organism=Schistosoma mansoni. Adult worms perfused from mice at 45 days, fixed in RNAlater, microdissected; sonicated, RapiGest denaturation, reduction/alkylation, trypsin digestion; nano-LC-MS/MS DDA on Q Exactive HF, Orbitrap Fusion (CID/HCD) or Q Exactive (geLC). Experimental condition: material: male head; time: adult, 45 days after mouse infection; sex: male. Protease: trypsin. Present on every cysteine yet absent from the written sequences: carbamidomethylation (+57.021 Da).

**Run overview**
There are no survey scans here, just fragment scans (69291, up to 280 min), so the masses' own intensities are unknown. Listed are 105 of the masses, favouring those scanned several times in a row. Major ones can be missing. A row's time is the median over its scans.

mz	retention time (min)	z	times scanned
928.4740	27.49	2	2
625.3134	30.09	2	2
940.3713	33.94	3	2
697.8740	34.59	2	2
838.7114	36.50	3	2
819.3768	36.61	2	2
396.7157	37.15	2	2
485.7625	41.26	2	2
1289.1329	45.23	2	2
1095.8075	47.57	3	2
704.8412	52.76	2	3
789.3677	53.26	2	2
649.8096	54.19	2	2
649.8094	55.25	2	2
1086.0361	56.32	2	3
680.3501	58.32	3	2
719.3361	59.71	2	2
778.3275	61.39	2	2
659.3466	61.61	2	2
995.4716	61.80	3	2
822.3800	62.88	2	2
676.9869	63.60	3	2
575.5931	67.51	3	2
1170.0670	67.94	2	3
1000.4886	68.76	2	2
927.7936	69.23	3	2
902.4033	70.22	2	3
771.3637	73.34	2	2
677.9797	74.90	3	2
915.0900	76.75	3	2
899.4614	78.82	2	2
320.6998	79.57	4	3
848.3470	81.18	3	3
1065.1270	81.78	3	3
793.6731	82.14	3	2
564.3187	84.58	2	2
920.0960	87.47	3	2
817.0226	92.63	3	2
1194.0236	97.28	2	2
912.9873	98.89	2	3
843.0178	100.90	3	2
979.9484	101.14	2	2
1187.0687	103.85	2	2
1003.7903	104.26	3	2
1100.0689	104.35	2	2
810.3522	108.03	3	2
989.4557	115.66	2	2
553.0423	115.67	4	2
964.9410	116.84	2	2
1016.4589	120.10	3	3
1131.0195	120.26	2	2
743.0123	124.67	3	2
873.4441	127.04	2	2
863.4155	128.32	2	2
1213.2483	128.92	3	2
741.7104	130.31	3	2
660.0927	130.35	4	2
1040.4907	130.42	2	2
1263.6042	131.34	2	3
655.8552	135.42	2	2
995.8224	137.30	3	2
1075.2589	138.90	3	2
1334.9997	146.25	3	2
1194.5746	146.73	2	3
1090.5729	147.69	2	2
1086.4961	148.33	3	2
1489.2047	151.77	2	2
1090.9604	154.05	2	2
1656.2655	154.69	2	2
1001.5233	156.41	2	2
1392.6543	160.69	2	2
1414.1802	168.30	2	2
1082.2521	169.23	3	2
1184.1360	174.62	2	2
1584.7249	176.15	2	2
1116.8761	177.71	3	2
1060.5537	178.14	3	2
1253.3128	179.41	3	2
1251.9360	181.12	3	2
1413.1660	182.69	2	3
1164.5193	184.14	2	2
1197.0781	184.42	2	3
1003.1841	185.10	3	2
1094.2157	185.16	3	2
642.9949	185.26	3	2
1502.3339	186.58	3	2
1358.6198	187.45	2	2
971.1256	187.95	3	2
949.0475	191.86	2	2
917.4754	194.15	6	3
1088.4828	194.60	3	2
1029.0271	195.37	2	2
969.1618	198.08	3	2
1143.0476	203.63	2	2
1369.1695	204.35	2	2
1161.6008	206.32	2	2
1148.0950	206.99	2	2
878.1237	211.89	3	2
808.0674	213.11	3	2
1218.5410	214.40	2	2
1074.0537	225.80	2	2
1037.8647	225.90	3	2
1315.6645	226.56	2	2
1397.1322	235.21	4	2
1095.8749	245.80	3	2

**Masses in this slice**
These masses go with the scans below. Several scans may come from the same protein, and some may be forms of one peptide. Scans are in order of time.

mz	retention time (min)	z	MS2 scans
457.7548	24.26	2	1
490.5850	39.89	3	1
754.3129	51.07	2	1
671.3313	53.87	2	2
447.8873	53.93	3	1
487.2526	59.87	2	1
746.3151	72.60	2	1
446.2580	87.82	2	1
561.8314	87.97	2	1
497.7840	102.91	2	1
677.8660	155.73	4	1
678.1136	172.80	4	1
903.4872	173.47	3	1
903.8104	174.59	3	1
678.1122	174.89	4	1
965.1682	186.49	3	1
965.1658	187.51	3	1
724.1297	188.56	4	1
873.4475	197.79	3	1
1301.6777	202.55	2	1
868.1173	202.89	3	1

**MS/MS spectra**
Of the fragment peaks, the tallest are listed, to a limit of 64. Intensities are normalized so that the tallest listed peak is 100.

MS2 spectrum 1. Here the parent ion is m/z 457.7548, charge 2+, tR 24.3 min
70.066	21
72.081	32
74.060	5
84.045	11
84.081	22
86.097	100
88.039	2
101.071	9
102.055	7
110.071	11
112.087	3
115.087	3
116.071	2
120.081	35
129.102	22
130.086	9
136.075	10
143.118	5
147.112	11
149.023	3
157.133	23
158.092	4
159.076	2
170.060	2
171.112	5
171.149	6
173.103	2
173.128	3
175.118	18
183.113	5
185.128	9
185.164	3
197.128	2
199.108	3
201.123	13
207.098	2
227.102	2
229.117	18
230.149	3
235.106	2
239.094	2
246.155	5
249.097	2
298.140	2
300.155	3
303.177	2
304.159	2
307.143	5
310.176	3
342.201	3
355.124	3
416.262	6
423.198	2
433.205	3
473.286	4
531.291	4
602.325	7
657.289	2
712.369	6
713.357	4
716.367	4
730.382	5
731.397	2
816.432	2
Fragment matches:
mz,ion
175.118,y1 +R
246.155,y2 +A
473.286,y4 +NI
602.325,y5 +E
730.382,y6 +Q
185.128,b2 +AL
158.092,y1-NH3
712.369,y6-H2O
713.357,y6-NH3
157.133,a2
84.045,imm. E-H2O
86.097,imm. L/I
101.071,imm. Q
102.055,imm. E
112.087,imm. R-NH3
Proposed peptide: ALQENIAR, confident
From: Usp domain-containing protein (A0A5K4FGW4)

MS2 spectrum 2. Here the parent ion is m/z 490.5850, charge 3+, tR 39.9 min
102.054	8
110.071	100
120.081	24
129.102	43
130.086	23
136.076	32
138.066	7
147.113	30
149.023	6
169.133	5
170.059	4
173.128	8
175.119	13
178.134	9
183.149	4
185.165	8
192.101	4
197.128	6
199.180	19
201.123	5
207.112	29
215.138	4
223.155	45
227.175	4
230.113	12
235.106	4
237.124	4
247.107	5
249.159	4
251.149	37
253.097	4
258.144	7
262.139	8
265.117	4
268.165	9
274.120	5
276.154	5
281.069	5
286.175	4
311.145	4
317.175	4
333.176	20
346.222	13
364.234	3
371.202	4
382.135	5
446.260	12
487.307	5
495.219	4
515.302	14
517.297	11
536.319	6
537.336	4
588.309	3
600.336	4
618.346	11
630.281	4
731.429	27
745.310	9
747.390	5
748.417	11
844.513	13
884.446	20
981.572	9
Fragment matches:
mz,ion
147.113,y1 +K
371.202,y3 +HS
630.281,y6 +GSD
745.310,y7 +D
515.302,b4
129.102,y1-H2O
130.086,y1-NH3
235.106,y4-NH3++
487.307,a4
110.071,imm. H
Proposed peptide: KICLPIDGSDHSK, probable
From: Usp domain-containing protein (A0A5K4FGW4)
Likely interfering peptide: HLLTALGEK (2+, m/z 491.29): b2 251.149, y2 276.154, y3 333.176, b3 364.234, y4 446.260, y5 517.297, b5 536.319, y6 618.346, y7 731.429, y8 844.513

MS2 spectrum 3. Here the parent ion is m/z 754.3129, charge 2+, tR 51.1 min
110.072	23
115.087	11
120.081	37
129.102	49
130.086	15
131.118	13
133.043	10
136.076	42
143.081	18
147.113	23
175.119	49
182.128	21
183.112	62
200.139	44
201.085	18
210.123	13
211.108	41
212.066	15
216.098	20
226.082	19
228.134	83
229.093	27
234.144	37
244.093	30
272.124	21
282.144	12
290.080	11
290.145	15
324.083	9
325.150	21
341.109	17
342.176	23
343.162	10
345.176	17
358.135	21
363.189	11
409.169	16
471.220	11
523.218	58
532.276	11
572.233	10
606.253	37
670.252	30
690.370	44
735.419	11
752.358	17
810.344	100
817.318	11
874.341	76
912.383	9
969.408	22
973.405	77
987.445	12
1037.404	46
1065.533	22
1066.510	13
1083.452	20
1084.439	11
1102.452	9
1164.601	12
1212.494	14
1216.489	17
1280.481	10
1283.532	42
Fragment matches:
mz,ion
147.113,y1 +K
234.144,y2 +S
363.189,y3 +E
523.218,y4 +C
670.252,y5 +M(ox)
817.318,y6 +F
409.169,y6++
874.341,y7 +G
1037.404,y8 +Y
1280.481,y10 +NE
228.134,b2 +LN
342.176,b3 +N
471.220,b4 +E
129.102,y1-H2O
130.086,y1-NH3
345.176,y3-H2O
606.253,y5-CH4SO
810.344,y7-CH4SO
973.405,y8-CH4SO
1102.452,y9-CH4SO
1216.489,y10-CH4SO
210.123,b2-H2O
211.108,b2-NH3
325.150,b3-NH3
200.139,a2
358.135,internal-NNE
120.081,imm. F
133.043,imm. C(cam)
136.076,imm. Y
Proposed peptide: LNNEYGFM(ox)CESK, confident
From: Usp domain-containing protein (A0A5K4FGW4)

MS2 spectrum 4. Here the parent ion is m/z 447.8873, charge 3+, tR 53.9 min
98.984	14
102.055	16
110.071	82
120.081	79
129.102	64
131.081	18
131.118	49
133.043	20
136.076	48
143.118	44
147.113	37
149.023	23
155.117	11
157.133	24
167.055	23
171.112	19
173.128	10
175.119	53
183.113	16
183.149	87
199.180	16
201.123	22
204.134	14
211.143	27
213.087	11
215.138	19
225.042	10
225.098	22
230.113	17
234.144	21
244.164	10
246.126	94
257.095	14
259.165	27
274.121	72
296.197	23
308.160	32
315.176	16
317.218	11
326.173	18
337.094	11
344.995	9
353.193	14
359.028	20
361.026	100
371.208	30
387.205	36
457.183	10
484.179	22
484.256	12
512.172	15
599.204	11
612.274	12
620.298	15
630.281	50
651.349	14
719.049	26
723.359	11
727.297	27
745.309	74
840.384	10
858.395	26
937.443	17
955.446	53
Relative to scan 2, this peptide measures about 128.09 Da lighter. Recurring here: scan 2's y1, y6 and y7. Moved by the same mass: that scan's b4 to 387.205 (b3 here).
Fragment matches:
mz,ion
147.113,y1 +K
234.144,y2 +S
630.281,y6
745.309,y7 +D
858.395,y8 +I
955.446,y9 +P
274.121,b2 +IC
387.205,b3 +L
484.256,b4 +P
129.102,y1-H2O
353.193,y3-H2O
612.274,y6-H2O
727.297,y7-H2O
840.384,y8-H2O
937.443,y9-H2O
246.126,a2
326.173,internal-PID
110.071,imm. H
133.043,imm. C(cam)
Proposed peptide: ICLPIDGSDHSK, confident
From: Usp domain-containing protein (A0A5K4FGW4)

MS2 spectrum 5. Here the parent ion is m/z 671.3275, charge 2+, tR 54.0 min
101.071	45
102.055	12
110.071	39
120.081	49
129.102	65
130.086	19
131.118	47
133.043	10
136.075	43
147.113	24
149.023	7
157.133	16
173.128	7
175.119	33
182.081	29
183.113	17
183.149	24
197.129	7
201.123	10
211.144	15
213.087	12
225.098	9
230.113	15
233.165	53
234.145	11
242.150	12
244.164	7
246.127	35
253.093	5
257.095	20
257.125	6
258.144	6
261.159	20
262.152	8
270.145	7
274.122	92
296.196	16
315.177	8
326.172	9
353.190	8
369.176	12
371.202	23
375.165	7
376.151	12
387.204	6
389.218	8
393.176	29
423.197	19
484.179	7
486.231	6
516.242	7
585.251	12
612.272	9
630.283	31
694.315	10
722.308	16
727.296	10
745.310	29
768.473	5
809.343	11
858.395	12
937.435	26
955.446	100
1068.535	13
The same neutral mass as scan 4, at another charge and at about the same time. The peaks in common include that scan's b2, b3, y1, y2, y6, y7, y8 and y9.
Fragment matches:
mz,ion
147.113,y1 +K
234.145,y2 +S
371.202,y3 +H
486.231,y4 +D
630.283,y6 +GS
745.310,y7 +D
858.395,y8 +I
955.446,y9 +P
1068.535,y10 +L
274.122,b2 +IC
387.204,b3 +L
129.102,y1-H2O
130.086,y1-NH3
353.190,y3-H2O
612.272,y6-H2O
727.296,y7-H2O
937.435,y9-H2O
246.127,a2
326.172,internal-PID
585.251,internal-PIDGSD
110.071,imm. H
133.043,imm. C(cam)
Proposed peptide: ICLPIDGSDHSK, confident
From: Usp domain-containing protein (A0A5K4FGW4)

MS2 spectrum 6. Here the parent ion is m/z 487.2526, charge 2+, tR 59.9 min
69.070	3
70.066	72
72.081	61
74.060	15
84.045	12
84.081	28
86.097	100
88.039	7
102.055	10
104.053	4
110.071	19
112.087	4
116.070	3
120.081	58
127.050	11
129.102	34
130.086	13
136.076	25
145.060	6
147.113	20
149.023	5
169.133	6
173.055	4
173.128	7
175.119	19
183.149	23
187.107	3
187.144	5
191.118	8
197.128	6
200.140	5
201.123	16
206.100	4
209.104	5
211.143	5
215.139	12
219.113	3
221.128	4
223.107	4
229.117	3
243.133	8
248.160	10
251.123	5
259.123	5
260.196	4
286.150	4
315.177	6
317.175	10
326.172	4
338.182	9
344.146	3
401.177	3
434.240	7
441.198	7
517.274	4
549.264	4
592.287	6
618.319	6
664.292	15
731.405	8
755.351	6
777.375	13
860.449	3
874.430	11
Fragment matches:
mz,ion
147.113,y1 +K
248.160,y2 +T
434.240,y3 +W
549.264,y4 +D
664.292,y5 +D
777.375,y6 +I
874.430,y7 +P
197.128,b2 +VP
129.102,y1-H2O
130.086,y1-NH3
169.133,a2
183.149,internal-PI-CO
201.123,internal-ID-CO
211.143,internal-PI
229.117,internal-ID
326.172,internal-PID
344.146,internal-IDD
441.198,internal-PIDD
70.066,imm. P
72.081,imm. V
74.060,imm. T
84.081,imm. K-NH3
86.097,imm. L/I
88.039,imm. D
Proposed peptide: VPIDDWTK, confident
From: Usp domain-containing protein (A0A5K4FGW4)

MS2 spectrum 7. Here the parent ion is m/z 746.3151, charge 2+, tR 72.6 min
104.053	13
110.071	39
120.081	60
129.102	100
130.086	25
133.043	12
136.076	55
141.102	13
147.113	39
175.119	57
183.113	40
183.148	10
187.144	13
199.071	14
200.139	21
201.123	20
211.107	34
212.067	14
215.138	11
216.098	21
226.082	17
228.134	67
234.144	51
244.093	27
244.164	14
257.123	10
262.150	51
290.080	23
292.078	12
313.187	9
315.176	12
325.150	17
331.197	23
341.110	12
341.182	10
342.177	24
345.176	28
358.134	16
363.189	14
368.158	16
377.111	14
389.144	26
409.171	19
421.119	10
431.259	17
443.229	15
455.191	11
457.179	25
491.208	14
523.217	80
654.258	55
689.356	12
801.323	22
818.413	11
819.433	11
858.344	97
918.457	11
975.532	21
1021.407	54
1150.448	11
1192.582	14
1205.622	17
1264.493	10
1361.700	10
Relative to scan 3, this peptide measures about 16.00 Da lighter. The peaks in common include scan 3's b2, b3, y1, y2, y3 and y4. Shifted by that mass: that scan's y5 to 654.258, y6 to 801.323, y7 to 858.344, y8 to 1021.407, y10 to 1264.493.
Fragment matches:
mz,ion
147.113,y1 +K
234.144,y2 +S
363.189,y3 +E
523.217,y4 +C
654.258,y5 +M
801.323,y6 +F
858.344,y7 +G
1021.407,y8 +Y
1150.448,y9 +E
1264.493,y10 +N
228.134,b2 +LN
342.177,b3 +N
129.102,y1-H2O
130.086,y1-NH3
345.176,y3-H2O
211.107,b2-NH3
325.150,b3-NH3
200.139,a2
216.098,internal-NE-CO
226.082,internal-NE-H2O
244.093,internal-NE
290.080,internal-CE
292.078,internal-MC
358.134,internal-NNE
368.158,internal-YGF
377.111,internal-CES
421.119,internal-MCE
104.053,imm. M
120.081,imm. F
133.043,imm. C(cam)
136.076,imm. Y
Proposed peptide: LNNEYGFMCESK, confident
From: Usp domain-containing protein (A0A5K4FGW4)

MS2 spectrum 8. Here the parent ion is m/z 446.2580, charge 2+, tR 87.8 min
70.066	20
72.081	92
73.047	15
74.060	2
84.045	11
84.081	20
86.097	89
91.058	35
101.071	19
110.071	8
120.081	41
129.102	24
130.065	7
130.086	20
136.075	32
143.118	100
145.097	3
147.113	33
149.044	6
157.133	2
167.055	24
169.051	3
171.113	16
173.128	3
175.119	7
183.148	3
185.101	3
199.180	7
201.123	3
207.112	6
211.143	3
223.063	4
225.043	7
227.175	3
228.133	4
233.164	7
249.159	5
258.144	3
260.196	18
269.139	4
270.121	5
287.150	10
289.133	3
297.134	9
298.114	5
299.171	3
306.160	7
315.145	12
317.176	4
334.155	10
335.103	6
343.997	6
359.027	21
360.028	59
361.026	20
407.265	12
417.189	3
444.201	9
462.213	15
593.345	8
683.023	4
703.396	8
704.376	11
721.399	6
Fragment matches:
mz,ion
147.113,y1 +K
260.196,y2 +I
407.265,y3 +F
593.345,y4 +W
721.399,y5 +Q
171.113,b2 +AV
299.171,b3 +Q
129.102,y1-H2O
130.086,y1-NH3
704.376,y5-NH3
143.118,a2
228.133,internal-VQ
287.150,internal-QW-CO
306.160,internal-WF-CO
315.145,internal-QW
334.155,internal-WF
462.213,internal-QWF
72.081,imm. V
84.045,imm. Q-NH3
84.081,imm. K-NH3
86.097,imm. L/I
101.071,imm. Q
120.081,imm. F
Proposed peptide: AVQWFIK, confident
From: Usp domain-containing protein (A0A5K4FGW4)

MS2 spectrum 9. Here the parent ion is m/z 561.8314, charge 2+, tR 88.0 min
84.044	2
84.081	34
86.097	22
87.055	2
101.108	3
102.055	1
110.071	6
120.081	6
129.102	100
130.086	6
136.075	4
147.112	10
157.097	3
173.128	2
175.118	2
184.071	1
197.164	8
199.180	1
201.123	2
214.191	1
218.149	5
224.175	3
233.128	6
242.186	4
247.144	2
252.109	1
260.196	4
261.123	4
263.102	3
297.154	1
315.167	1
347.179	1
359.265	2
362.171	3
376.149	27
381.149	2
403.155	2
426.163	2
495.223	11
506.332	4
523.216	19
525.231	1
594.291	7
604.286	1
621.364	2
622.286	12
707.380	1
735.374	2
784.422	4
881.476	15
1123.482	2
Fragment matches:
mz,ion
147.112,y1 +K
260.196,y2 +I
359.265,y3 +V
506.332,y4 +F
621.364,y5 +D
784.422,y6 +Y
881.476,y7 +P
242.186,b2 +KI
129.102,y1-H2O
130.086,y1-NH3
224.175,b2-H2O
101.108,a1
214.191,a2
362.171,internal-DFV
376.149,internal-PYD
426.163,internal-YDF
523.216,internal-PYDF
525.231,internal-YDFV
622.286,internal-PYDFV
735.374,internal-PYDFVI
84.081,imm. K-NH3
86.097,imm. L/I
120.081,imm. F
136.075,imm. Y
Proposed peptide: KIPYDFVIK, confident
From: Usp domain-containing protein (A0A5K4FGW4)

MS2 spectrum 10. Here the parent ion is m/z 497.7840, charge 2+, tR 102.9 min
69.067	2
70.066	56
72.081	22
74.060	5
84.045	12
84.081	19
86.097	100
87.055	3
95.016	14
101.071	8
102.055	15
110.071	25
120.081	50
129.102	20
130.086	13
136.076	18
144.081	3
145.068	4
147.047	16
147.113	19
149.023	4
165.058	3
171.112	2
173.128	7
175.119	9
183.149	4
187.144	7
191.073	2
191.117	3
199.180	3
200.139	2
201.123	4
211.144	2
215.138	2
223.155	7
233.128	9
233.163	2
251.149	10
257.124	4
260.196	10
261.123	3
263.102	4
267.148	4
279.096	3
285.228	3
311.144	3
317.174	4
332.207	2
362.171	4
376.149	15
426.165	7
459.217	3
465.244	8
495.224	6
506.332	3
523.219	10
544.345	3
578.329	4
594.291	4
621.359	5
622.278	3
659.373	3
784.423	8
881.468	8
Compared with scan 9, the neutral mass is about 128.09 Da lighter. The peaks in common include that scan's y1, y2, y4, y5, y6 and y7.
Fragment matches:
mz,ion
147.113,y1 +K
260.196,y2 +I
506.332,y4 +FV
621.359,y5 +D
784.423,y6 +Y
881.468,y7 +P
211.144,b2 +IP
129.102,y1-H2O
130.086,y1-NH3
183.149,a2
233.128,internal-PY-CO
261.123,internal-PY
263.102,internal-DF
279.096,internal-YD
362.171,internal-DFV
376.149,internal-PYD
426.165,internal-YDF
523.219,internal-PYDF
70.066,imm. P
72.081,imm. V
84.081,imm. K-NH3
86.097,imm. L/I
120.081,imm. F
136.076,imm. Y
Proposed peptide: IPYDFVIK, confident
From: Usp domain-containing protein (A0A5K4FGW4)
Likely interfering peptide: HLVDLEGADGLNLK (3+, m/z 498.60): b2 251.149, b4 465.244, y5 544.345, b5 578.329, y6 659.373

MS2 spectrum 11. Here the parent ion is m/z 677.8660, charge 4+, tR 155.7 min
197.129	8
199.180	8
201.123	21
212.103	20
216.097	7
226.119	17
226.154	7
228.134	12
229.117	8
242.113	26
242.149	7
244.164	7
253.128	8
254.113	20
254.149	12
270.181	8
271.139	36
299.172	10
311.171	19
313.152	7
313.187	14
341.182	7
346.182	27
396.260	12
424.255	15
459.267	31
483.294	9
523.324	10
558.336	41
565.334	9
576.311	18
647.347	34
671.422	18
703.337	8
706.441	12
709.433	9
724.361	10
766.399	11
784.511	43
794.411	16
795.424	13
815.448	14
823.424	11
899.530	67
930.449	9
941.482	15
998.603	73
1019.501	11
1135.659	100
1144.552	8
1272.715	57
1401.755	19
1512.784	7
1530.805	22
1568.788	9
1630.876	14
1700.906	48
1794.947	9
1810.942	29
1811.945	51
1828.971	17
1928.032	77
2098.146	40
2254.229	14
Fragment matches:
mz,ion
346.182,y3 +GNR
459.267,y4 +I
558.336,y5 +V
671.422,y6 +I
784.511,y7 +L
899.530,y8 +D
998.603,y9 +V
1135.659,y10 +H
1272.715,y11 +H
1401.755,y12 +E
1530.805,y13 +E
815.448,y14++ +V
1700.906,y15 +A
1828.971,y16 +Q
1928.032,y17 +V
2098.146,y19 +GI
2254.229,y21 +GV
271.139,b3 +NGV
1512.784,y13-H2O
1810.942,y16-H2O
1811.945,y16-NH3
253.128,b3-H2O
254.113,b3-NH3
201.123,internal-VE-CO
228.134,internal-VQ
229.117,internal-VE
242.113,internal-SPG
254.149,internal-PGV
270.181,internal-VGI
299.172,internal-VQA
311.171,internal-PGVG
341.182,internal-GVSP
424.255,internal-PGVGI
523.324,internal-PGVGIV
Proposed peptide: NGVSPGVGIVQAVEEHHVDLIVIGNR, confident
From: Usp domain-containing protein (A0A5K4FGW4)

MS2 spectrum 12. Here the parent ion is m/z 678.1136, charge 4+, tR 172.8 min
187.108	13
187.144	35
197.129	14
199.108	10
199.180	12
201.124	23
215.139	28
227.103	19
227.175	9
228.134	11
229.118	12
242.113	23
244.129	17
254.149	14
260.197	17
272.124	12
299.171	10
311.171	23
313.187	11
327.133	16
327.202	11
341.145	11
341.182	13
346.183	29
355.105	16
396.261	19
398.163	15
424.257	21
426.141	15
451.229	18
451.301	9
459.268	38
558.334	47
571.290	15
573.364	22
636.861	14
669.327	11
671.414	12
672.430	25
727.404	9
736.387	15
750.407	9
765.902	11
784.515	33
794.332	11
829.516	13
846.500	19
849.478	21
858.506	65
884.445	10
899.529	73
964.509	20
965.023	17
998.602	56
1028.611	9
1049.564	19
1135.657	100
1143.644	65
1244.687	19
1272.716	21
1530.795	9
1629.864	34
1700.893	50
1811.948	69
Against scan 11, this peptide measures about 0.99 Da heavier. The peaks in common include scan 11's y6, y7, y8, y9, y10, y11, y13 and y15. Moved by the same mass: that scan's b3 to 272.124.
Fragment matches:
mz,ion
346.183,y3 +GNR
459.268,y4 +I
558.334,y5 +V
671.414,y6 +I
784.515,y7 +L
899.529,y8 +D
998.602,y9 +V
1135.657,y10 +H
1272.716,y11 +H
636.861,y11++
1530.795,y13 +EE
765.902,y13++
1629.864,y14 +V
1700.893,y15 +A
964.509,y17++ +VQ
1049.564,y19++ +GI
272.124,b3 +N(deam)GV
669.327,b8
571.290,b17+++
1811.948,y16-NH3
341.145,b4-H2O
244.129,a3
187.108,internal-VS
199.180,internal-LI-CO
201.124,internal-VE-CO
227.175,internal-LI
228.134,internal-VQ
229.118,internal-VE
242.113,internal-SPG
254.149,internal-PGV
299.171,internal-VQA
311.171,internal-PGVG
327.202,internal-GVGI
341.182,internal-GVSP
424.257,internal-PGVGI
Proposed peptide: N(deam)GVSPGVGIVQAVEEHHVDLIVIGNR, probable
From: Usp domain-containing protein (A0A5K4FGW4)

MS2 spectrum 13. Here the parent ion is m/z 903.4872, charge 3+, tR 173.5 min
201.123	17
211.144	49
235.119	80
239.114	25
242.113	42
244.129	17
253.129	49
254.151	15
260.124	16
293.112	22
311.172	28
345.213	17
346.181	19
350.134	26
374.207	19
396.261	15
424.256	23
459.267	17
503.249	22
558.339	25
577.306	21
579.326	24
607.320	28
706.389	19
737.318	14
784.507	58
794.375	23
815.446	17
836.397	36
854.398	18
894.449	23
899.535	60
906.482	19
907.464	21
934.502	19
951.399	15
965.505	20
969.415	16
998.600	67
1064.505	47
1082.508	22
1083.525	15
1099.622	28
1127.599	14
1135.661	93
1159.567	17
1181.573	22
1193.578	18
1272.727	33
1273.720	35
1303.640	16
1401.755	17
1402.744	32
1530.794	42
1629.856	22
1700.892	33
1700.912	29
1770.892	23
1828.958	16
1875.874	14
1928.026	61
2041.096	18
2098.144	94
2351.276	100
Same neutral mass as scan 11, in a different charge state, but 18 min later. Shared peaks include scan 11's y11, y12, y13, y14++, y15, y16, y17 and y19.
Fragment matches:
mz,ion
346.181,y3 +GNR
459.267,y4 +I
558.339,y5 +V
784.507,y7 +LI
899.535,y8 +D
998.600,y9 +V
1135.661,y10 +H
1272.727,y11 +H
1401.755,y12 +E
1530.794,y13 +E
1629.856,y14 +V
815.446,y14++
1700.912,y15 +A
1828.958,y16 +Q
1928.026,y17 +V
2041.096,y18 +I
2098.144,y19 +G
1127.599,y21++ +GV
2351.276,y22 +P
906.482,y16-NH3++
253.129,b3-H2O
242.113,internal-SPG
244.129,internal-GVS
254.151,internal-PGV
311.172,internal-PGVG
424.256,internal-PGVGI
1273.720,y11 isotope
Proposed peptide: NGVSPGVGIVQAVEEHHVDLIVIGNR, confident
From: Usp domain-containing protein (A0A5K4FGW4)

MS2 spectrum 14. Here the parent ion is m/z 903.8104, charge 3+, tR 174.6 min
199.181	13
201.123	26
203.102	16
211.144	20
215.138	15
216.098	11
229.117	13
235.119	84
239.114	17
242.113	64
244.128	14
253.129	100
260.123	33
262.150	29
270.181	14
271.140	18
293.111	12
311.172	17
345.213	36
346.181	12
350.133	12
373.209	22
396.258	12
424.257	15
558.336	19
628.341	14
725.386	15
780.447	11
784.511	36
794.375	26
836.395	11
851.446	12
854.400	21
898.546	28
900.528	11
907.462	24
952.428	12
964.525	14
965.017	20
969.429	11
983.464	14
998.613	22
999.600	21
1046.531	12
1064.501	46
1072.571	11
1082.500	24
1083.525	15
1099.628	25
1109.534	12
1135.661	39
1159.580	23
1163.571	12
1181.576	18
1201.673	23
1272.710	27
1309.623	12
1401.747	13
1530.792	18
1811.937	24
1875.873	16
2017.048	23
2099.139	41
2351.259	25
Fragment matches:
mz,ion
346.181,y3 +GNR
558.336,y5 +VI
784.511,y7 +LI
998.613,y9 +VD
1135.661,y10 +H
1272.710,y11 +H
1401.747,y12 +E
1530.792,y13 +E
965.017,y17++
2099.139,y19 +GI
271.140,b3 +NGV
628.341,y11-NH3++
1811.937,y16-H2O
253.129,b3-H2O
242.113,internal-SPG
244.128,internal-GVS
270.181,internal-VGI
311.172,internal-PGVG
424.257,internal-PGVGI
Proposed peptide: NGVSPGVGIVQ(deam)AVEEHHVDLIVIGNR, possible; NGVSPGVGIVQAVEEHHVDLIVIGNR as its M+1 isotope, unlikely
From: Usp domain-containing protein (A0A5K4FGW4), if the peptide is right

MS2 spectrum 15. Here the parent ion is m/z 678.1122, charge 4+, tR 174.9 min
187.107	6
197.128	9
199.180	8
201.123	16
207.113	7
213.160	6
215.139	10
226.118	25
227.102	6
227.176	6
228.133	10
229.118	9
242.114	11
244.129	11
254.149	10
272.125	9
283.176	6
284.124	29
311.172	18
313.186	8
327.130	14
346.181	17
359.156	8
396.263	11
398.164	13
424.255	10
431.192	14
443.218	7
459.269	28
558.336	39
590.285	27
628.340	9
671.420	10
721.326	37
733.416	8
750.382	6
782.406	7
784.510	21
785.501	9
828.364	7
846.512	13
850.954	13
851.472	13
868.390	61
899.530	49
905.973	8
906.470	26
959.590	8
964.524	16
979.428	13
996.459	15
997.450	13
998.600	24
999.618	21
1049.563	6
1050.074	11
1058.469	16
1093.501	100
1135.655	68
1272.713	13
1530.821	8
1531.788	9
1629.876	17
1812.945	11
Same precursor as scan 12, but 2 min later. Shared peaks include that scan's y8, y9, y10, y11, y13, y14, y17++ and y19++.
Fragment matches:
mz,ion
346.181,y3 +GNR
459.269,y4 +I
558.336,y5 +V
671.420,y6 +I
784.510,y7 +L
899.530,y8 +D
998.600,y9 +V
1135.655,y10 +H
1272.713,y11 +H
1530.821,y13 +EE
1629.876,y14 +V
850.954,y15++ +A
964.524,y17++ +VQ
1049.563,y19++ +GI
272.125,b3 +N(deam)GV
359.156,b4 +S
782.406,b9
628.340,y11-NH3++
906.470,y16-NH3++
244.129,a3
242.114,internal-SPG
254.149,internal-PGV
311.172,internal-PGVG
424.255,internal-PGVGI
Proposed peptide: N(deam)GVSPGVGIVQAVEEHHVDLIVIGNR, probable
From: Usp domain-containing protein (A0A5K4FGW4)

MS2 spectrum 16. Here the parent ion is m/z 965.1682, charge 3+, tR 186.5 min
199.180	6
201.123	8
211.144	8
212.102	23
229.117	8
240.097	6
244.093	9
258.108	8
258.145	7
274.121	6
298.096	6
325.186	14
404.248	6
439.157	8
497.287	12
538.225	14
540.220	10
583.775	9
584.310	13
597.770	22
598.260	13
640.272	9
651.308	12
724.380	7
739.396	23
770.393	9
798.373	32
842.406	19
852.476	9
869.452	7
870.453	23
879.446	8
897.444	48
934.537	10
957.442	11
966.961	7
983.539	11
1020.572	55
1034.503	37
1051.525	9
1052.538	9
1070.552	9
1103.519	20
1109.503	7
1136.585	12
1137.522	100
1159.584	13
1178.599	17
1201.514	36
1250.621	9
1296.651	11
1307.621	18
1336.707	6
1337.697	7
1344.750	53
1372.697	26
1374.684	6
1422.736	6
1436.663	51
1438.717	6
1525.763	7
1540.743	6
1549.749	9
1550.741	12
Fragment matches:
mz,ion
404.248,y4
739.396,y7 +SFT
852.476,y8 +I
1020.572,y10 +PA
1344.750,y13 +PNL
439.157,b4
538.225,b5 +V
651.308,b6 +L
798.373,b7 +F
897.444,b8 +V
1034.503,b9 +H
597.770,b10++ +C
1307.621,b11 +I
1436.663,b12 +E
1549.749,b13 +L
879.446,b8-H2O
869.452,a8
258.145,internal-SGL
325.186,internal-LPN
497.287,internal-LFVH
540.220,internal-HCIE
1550.741,b13 isotope
Proposed peptide: HGDEVLFVHCIELPNLPAISFTSGLK, confident
From: Usp domain-containing protein (A0A5K4FGW4)

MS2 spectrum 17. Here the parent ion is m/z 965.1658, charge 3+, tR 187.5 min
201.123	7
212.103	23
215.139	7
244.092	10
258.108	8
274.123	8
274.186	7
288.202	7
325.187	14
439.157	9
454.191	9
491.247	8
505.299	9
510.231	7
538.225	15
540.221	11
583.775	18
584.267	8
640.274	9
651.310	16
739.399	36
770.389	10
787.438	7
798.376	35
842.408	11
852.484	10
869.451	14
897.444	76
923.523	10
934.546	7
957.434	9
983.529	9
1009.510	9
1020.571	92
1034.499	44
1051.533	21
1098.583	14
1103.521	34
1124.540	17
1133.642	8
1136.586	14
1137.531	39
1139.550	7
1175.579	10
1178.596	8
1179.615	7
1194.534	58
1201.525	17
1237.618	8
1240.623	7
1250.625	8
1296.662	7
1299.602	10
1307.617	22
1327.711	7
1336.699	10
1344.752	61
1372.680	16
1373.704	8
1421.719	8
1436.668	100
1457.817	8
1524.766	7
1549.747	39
Same precursor as scan 16. Shared peaks include scan 16's b9, b11, b12, b13, y7, y8, y10 and y13.
Fragment matches:
mz,ion
505.299,y5
739.399,y7 +SF
852.484,y8 +I
923.523,y9 +A
1020.571,y10 +P
1344.752,y13 +PNL
439.157,b4
538.225,b5 +V
651.310,b6 +L
798.376,b7 +F
897.444,b8 +V
1034.499,b9 +H
1194.534,b10 +C
1307.617,b11 +I
1436.668,b12 +E
1549.747,b13 +L
1327.711,y13-NH3
510.231,a5
869.451,a8
201.123,internal-IS
212.103,internal-PN
274.123,internal-CI
325.187,internal-LPN
540.221,internal-HCIE
Proposed peptide: HGDEVLFVHCIELPNLPAISFTSGLK, confident
From: Usp domain-containing protein (A0A5K4FGW4)

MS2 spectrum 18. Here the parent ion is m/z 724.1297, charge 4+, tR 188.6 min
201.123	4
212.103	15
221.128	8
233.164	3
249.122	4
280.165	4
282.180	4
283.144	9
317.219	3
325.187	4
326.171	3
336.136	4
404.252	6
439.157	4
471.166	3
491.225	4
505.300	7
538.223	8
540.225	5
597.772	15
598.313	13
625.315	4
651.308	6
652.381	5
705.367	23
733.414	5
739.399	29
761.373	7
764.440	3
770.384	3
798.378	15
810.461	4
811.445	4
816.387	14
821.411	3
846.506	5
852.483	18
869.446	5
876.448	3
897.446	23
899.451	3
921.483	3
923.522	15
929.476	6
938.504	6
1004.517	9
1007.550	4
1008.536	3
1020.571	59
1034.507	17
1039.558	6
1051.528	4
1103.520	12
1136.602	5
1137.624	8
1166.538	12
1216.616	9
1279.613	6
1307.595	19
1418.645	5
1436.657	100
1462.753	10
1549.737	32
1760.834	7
Same neutral mass as scan 16, at another charge, but 2 min later. Recurring here: that scan's b9, b10++, b12, b13, y4, y7, y8 and y10.
Fragment matches:
mz,ion
317.219,y3 +GLK
404.252,y4 +S
505.300,y5 +T
739.399,y7 +SF
852.483,y8 +I
923.522,y9 +A
1020.571,y10 +P
439.157,b4
538.223,b5 +V
651.308,b6 +L
798.378,b7 +F
897.446,b8 +V
1034.507,b9 +H
597.772,b10++ +C
1436.657,b12 +IE
1549.737,b13 +L
1760.834,b15 +PN
625.315,b16+++ +L
921.483,y17-H2O++
1039.558,y19-H2O++
1418.645,b12-H2O
770.384,a7
869.446,a8
201.123,internal-IS
212.103,internal-PN
221.128,internal-FT-CO
249.122,internal-FT
282.180,internal-LPA
325.187,internal-LPN
540.225,internal-HCIE
Proposed peptide: HGDEVLFVHCIELPNLPAISFTSGLK, confident
From: Usp domain-containing protein (A0A5K4FGW4)

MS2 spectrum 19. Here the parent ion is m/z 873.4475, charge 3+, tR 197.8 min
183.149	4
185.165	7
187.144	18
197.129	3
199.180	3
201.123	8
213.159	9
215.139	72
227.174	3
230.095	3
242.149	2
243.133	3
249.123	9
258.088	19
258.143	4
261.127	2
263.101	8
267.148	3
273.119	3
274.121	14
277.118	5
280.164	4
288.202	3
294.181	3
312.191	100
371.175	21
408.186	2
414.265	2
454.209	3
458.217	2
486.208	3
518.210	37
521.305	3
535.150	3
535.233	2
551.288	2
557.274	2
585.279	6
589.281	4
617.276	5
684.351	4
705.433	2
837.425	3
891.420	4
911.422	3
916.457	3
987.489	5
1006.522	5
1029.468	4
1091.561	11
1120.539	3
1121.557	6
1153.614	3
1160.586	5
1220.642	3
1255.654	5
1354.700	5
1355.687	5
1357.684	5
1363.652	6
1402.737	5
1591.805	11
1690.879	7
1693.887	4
Fragment matches:
mz,ion
312.191,y3 +PPV
215.139,b2 +TL
1591.805,b15
1690.879,b16 +V
294.181,y3-H2O
197.129,b2-H2O
837.425,b16-NH3++
187.144,a2
199.180,internal-LL-CO
227.174,internal-LL
230.095,internal-PC-CO
258.088,internal-PC
258.143,internal-LGS
261.127,internal-IM(ox)
274.121,internal-CI
371.175,internal-PCI
486.208,internal-HNAY
518.210,internal-PCIM(ox)
617.276,internal-PCIM(ox)V
Proposed peptide: TLLGSVSSYVVHNAYVPCIM(ox)VPPV, possible
From: Usp domain-containing protein (A0A5K4FGW4), if the peptide is right

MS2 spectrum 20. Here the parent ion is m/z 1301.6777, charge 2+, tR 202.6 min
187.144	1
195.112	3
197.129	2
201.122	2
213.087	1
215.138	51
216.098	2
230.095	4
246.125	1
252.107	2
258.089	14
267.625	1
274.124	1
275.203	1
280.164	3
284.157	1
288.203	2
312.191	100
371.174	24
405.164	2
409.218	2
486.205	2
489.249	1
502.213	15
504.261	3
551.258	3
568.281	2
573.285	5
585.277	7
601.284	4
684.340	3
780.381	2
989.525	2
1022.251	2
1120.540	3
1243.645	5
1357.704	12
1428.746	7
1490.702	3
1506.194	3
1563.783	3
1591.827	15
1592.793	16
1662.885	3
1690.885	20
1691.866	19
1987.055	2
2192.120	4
Fragment matches:
mz,ion
312.191,y3 +PPV
215.138,b2 +TL
1243.645,b12
1357.704,b13 +N
1428.746,b14 +A
1591.827,b15 +Y
1690.885,b16 +V
2192.120,b20
197.129,b2-H2O
989.525,b10-H2O
187.144,a2
1662.885,a16
195.112,internal-PP
230.095,internal-PC-CO
252.107,internal-HN
258.089,internal-PC
371.174,internal-PCI
405.164,internal-CIM
502.213,internal-PCIM
601.284,internal-PCIMV
Proposed peptide: TLLGSVSSYVVHNAYVPCIMVPPV, probable
From: Usp domain-containing protein (A0A5K4FGW4)

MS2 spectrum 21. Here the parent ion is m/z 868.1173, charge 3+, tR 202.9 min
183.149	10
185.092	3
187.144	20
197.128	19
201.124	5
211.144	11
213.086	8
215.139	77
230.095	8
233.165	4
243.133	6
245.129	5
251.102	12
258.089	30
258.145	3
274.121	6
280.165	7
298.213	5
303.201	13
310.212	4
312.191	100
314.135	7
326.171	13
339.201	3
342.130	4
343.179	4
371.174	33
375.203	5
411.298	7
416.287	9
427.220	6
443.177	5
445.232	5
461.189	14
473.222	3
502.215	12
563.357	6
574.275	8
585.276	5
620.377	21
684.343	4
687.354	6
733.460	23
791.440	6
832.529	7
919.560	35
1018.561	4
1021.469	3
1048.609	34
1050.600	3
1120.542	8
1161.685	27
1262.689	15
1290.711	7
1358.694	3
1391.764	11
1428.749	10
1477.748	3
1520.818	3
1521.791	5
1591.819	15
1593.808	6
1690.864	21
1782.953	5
The same neutral mass as scan 20, in a different charge state and at about the same time. The peaks in common include scan 20's b2, b14, b15, b16 and y3.
Fragment matches:
mz,ion
312.191,y3 +PPV
215.139,b2 +TL
1428.749,b14
1591.819,b15 +Y
1690.864,b16 +V
197.128,b2-H2O
310.212,b3-H2O
187.144,a2
258.145,internal-LGS
371.174,internal-PCI
502.215,internal-PCIM
Proposed peptide: TLLGSVSSYVVHNAYVPCIMVPPV, possible
From: Usp domain-containing protein (A0A5K4FGW4), if the peptide is right
Likely interfering peptide: ITETELESVLGFLGVK (2+, m/z 867.98): y3 303.201, y4 416.287, y5 563.357, b5 574.275, y6 620.377, b6 687.354, y7 733.460, y8 832.529, y9 919.560, y11 1161.685, y14 1520.818

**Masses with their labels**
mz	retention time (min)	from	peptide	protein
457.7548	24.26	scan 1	ALQENIAR	Usp domain-containing protein (A0A5K4FGW4)
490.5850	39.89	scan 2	KICLPIDGSDHSK	Usp domain-containing protein (A0A5K4FGW4)
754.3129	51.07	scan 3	LNNEYGFM(ox)CESK	Usp domain-containing protein (A0A5K4FGW4)
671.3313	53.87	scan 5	ICLPIDGSDHSK	Usp domain-containing protein (A0A5K4FGW4)
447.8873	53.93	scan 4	ICLPIDGSDHSK	Usp domain-containing protein (A0A5K4FGW4)
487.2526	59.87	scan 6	VPIDDWTK	Usp domain-containing protein (A0A5K4FGW4)
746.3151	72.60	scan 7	LNNEYGFMCESK	Usp domain-containing protein (A0A5K4FGW4)
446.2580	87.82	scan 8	AVQWFIK	Usp domain-containing protein (A0A5K4FGW4)
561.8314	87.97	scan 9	KIPYDFVIK	Usp domain-containing protein (A0A5K4FGW4)
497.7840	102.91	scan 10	IPYDFVIK	Usp domain-containing protein (A0A5K4FGW4)
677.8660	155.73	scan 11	NGVSPGVGIVQAVEEHHVDLIVIGNR	Usp domain-containing protein (A0A5K4FGW4)
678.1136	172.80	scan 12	N(deam)GVSPGVGIVQAVEEHHVDLIVIGNR	Usp domain-containing protein (A0A5K4FGW4)
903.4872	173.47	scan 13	NGVSPGVGIVQAVEEHHVDLIVIGNR	Usp domain-containing protein (A0A5K4FGW4)
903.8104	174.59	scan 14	NGVSPGVGIVQ(deam)AVEEHHVDLIVIGNR (only a guess)	Usp domain-containing protein (A0A5K4FGW4), if the peptide is right
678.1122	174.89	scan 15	N(deam)GVSPGVGIVQAVEEHHVDLIVIGNR	Usp domain-containing protein (A0A5K4FGW4)
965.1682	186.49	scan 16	HGDEVLFVHCIELPNLPAISFTSGLK	Usp domain-containing protein (A0A5K4FGW4)
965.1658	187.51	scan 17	HGDEVLFVHCIELPNLPAISFTSGLK	Usp domain-containing protein (A0A5K4FGW4)
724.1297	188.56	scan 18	HGDEVLFVHCIELPNLPAISFTSGLK	Usp domain-containing protein (A0A5K4FGW4)
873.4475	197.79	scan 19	TLLGSVSSYVVHNAYVPCIM(ox)VPPV (uncertain)	Usp domain-containing protein (A0A5K4FGW4), if the peptide is right
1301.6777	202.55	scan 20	TLLGSVSSYVVHNAYVPCIMVPPV	Usp domain-containing protein (A0A5K4FGW4)
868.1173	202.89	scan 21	TLLGSVSSYVVHNAYVPCIMVPPV (uncertain)	Usp domain-containing protein (A0A5K4FGW4), if the peptide is right

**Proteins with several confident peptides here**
- Scans 1, 2, 3, 4, 5, 6, 7, 8, 9, 10, 11, 12, 13, 15, 16, 17, 18 and 20: 11 peptides of Usp domain-containing protein (A0A5K4FGW4). These scans cover residues 9-21, 23-29, 34-75, 79-125 and 133-156 of its 156 residues. Scans 14, 19 and 21 may belong here too.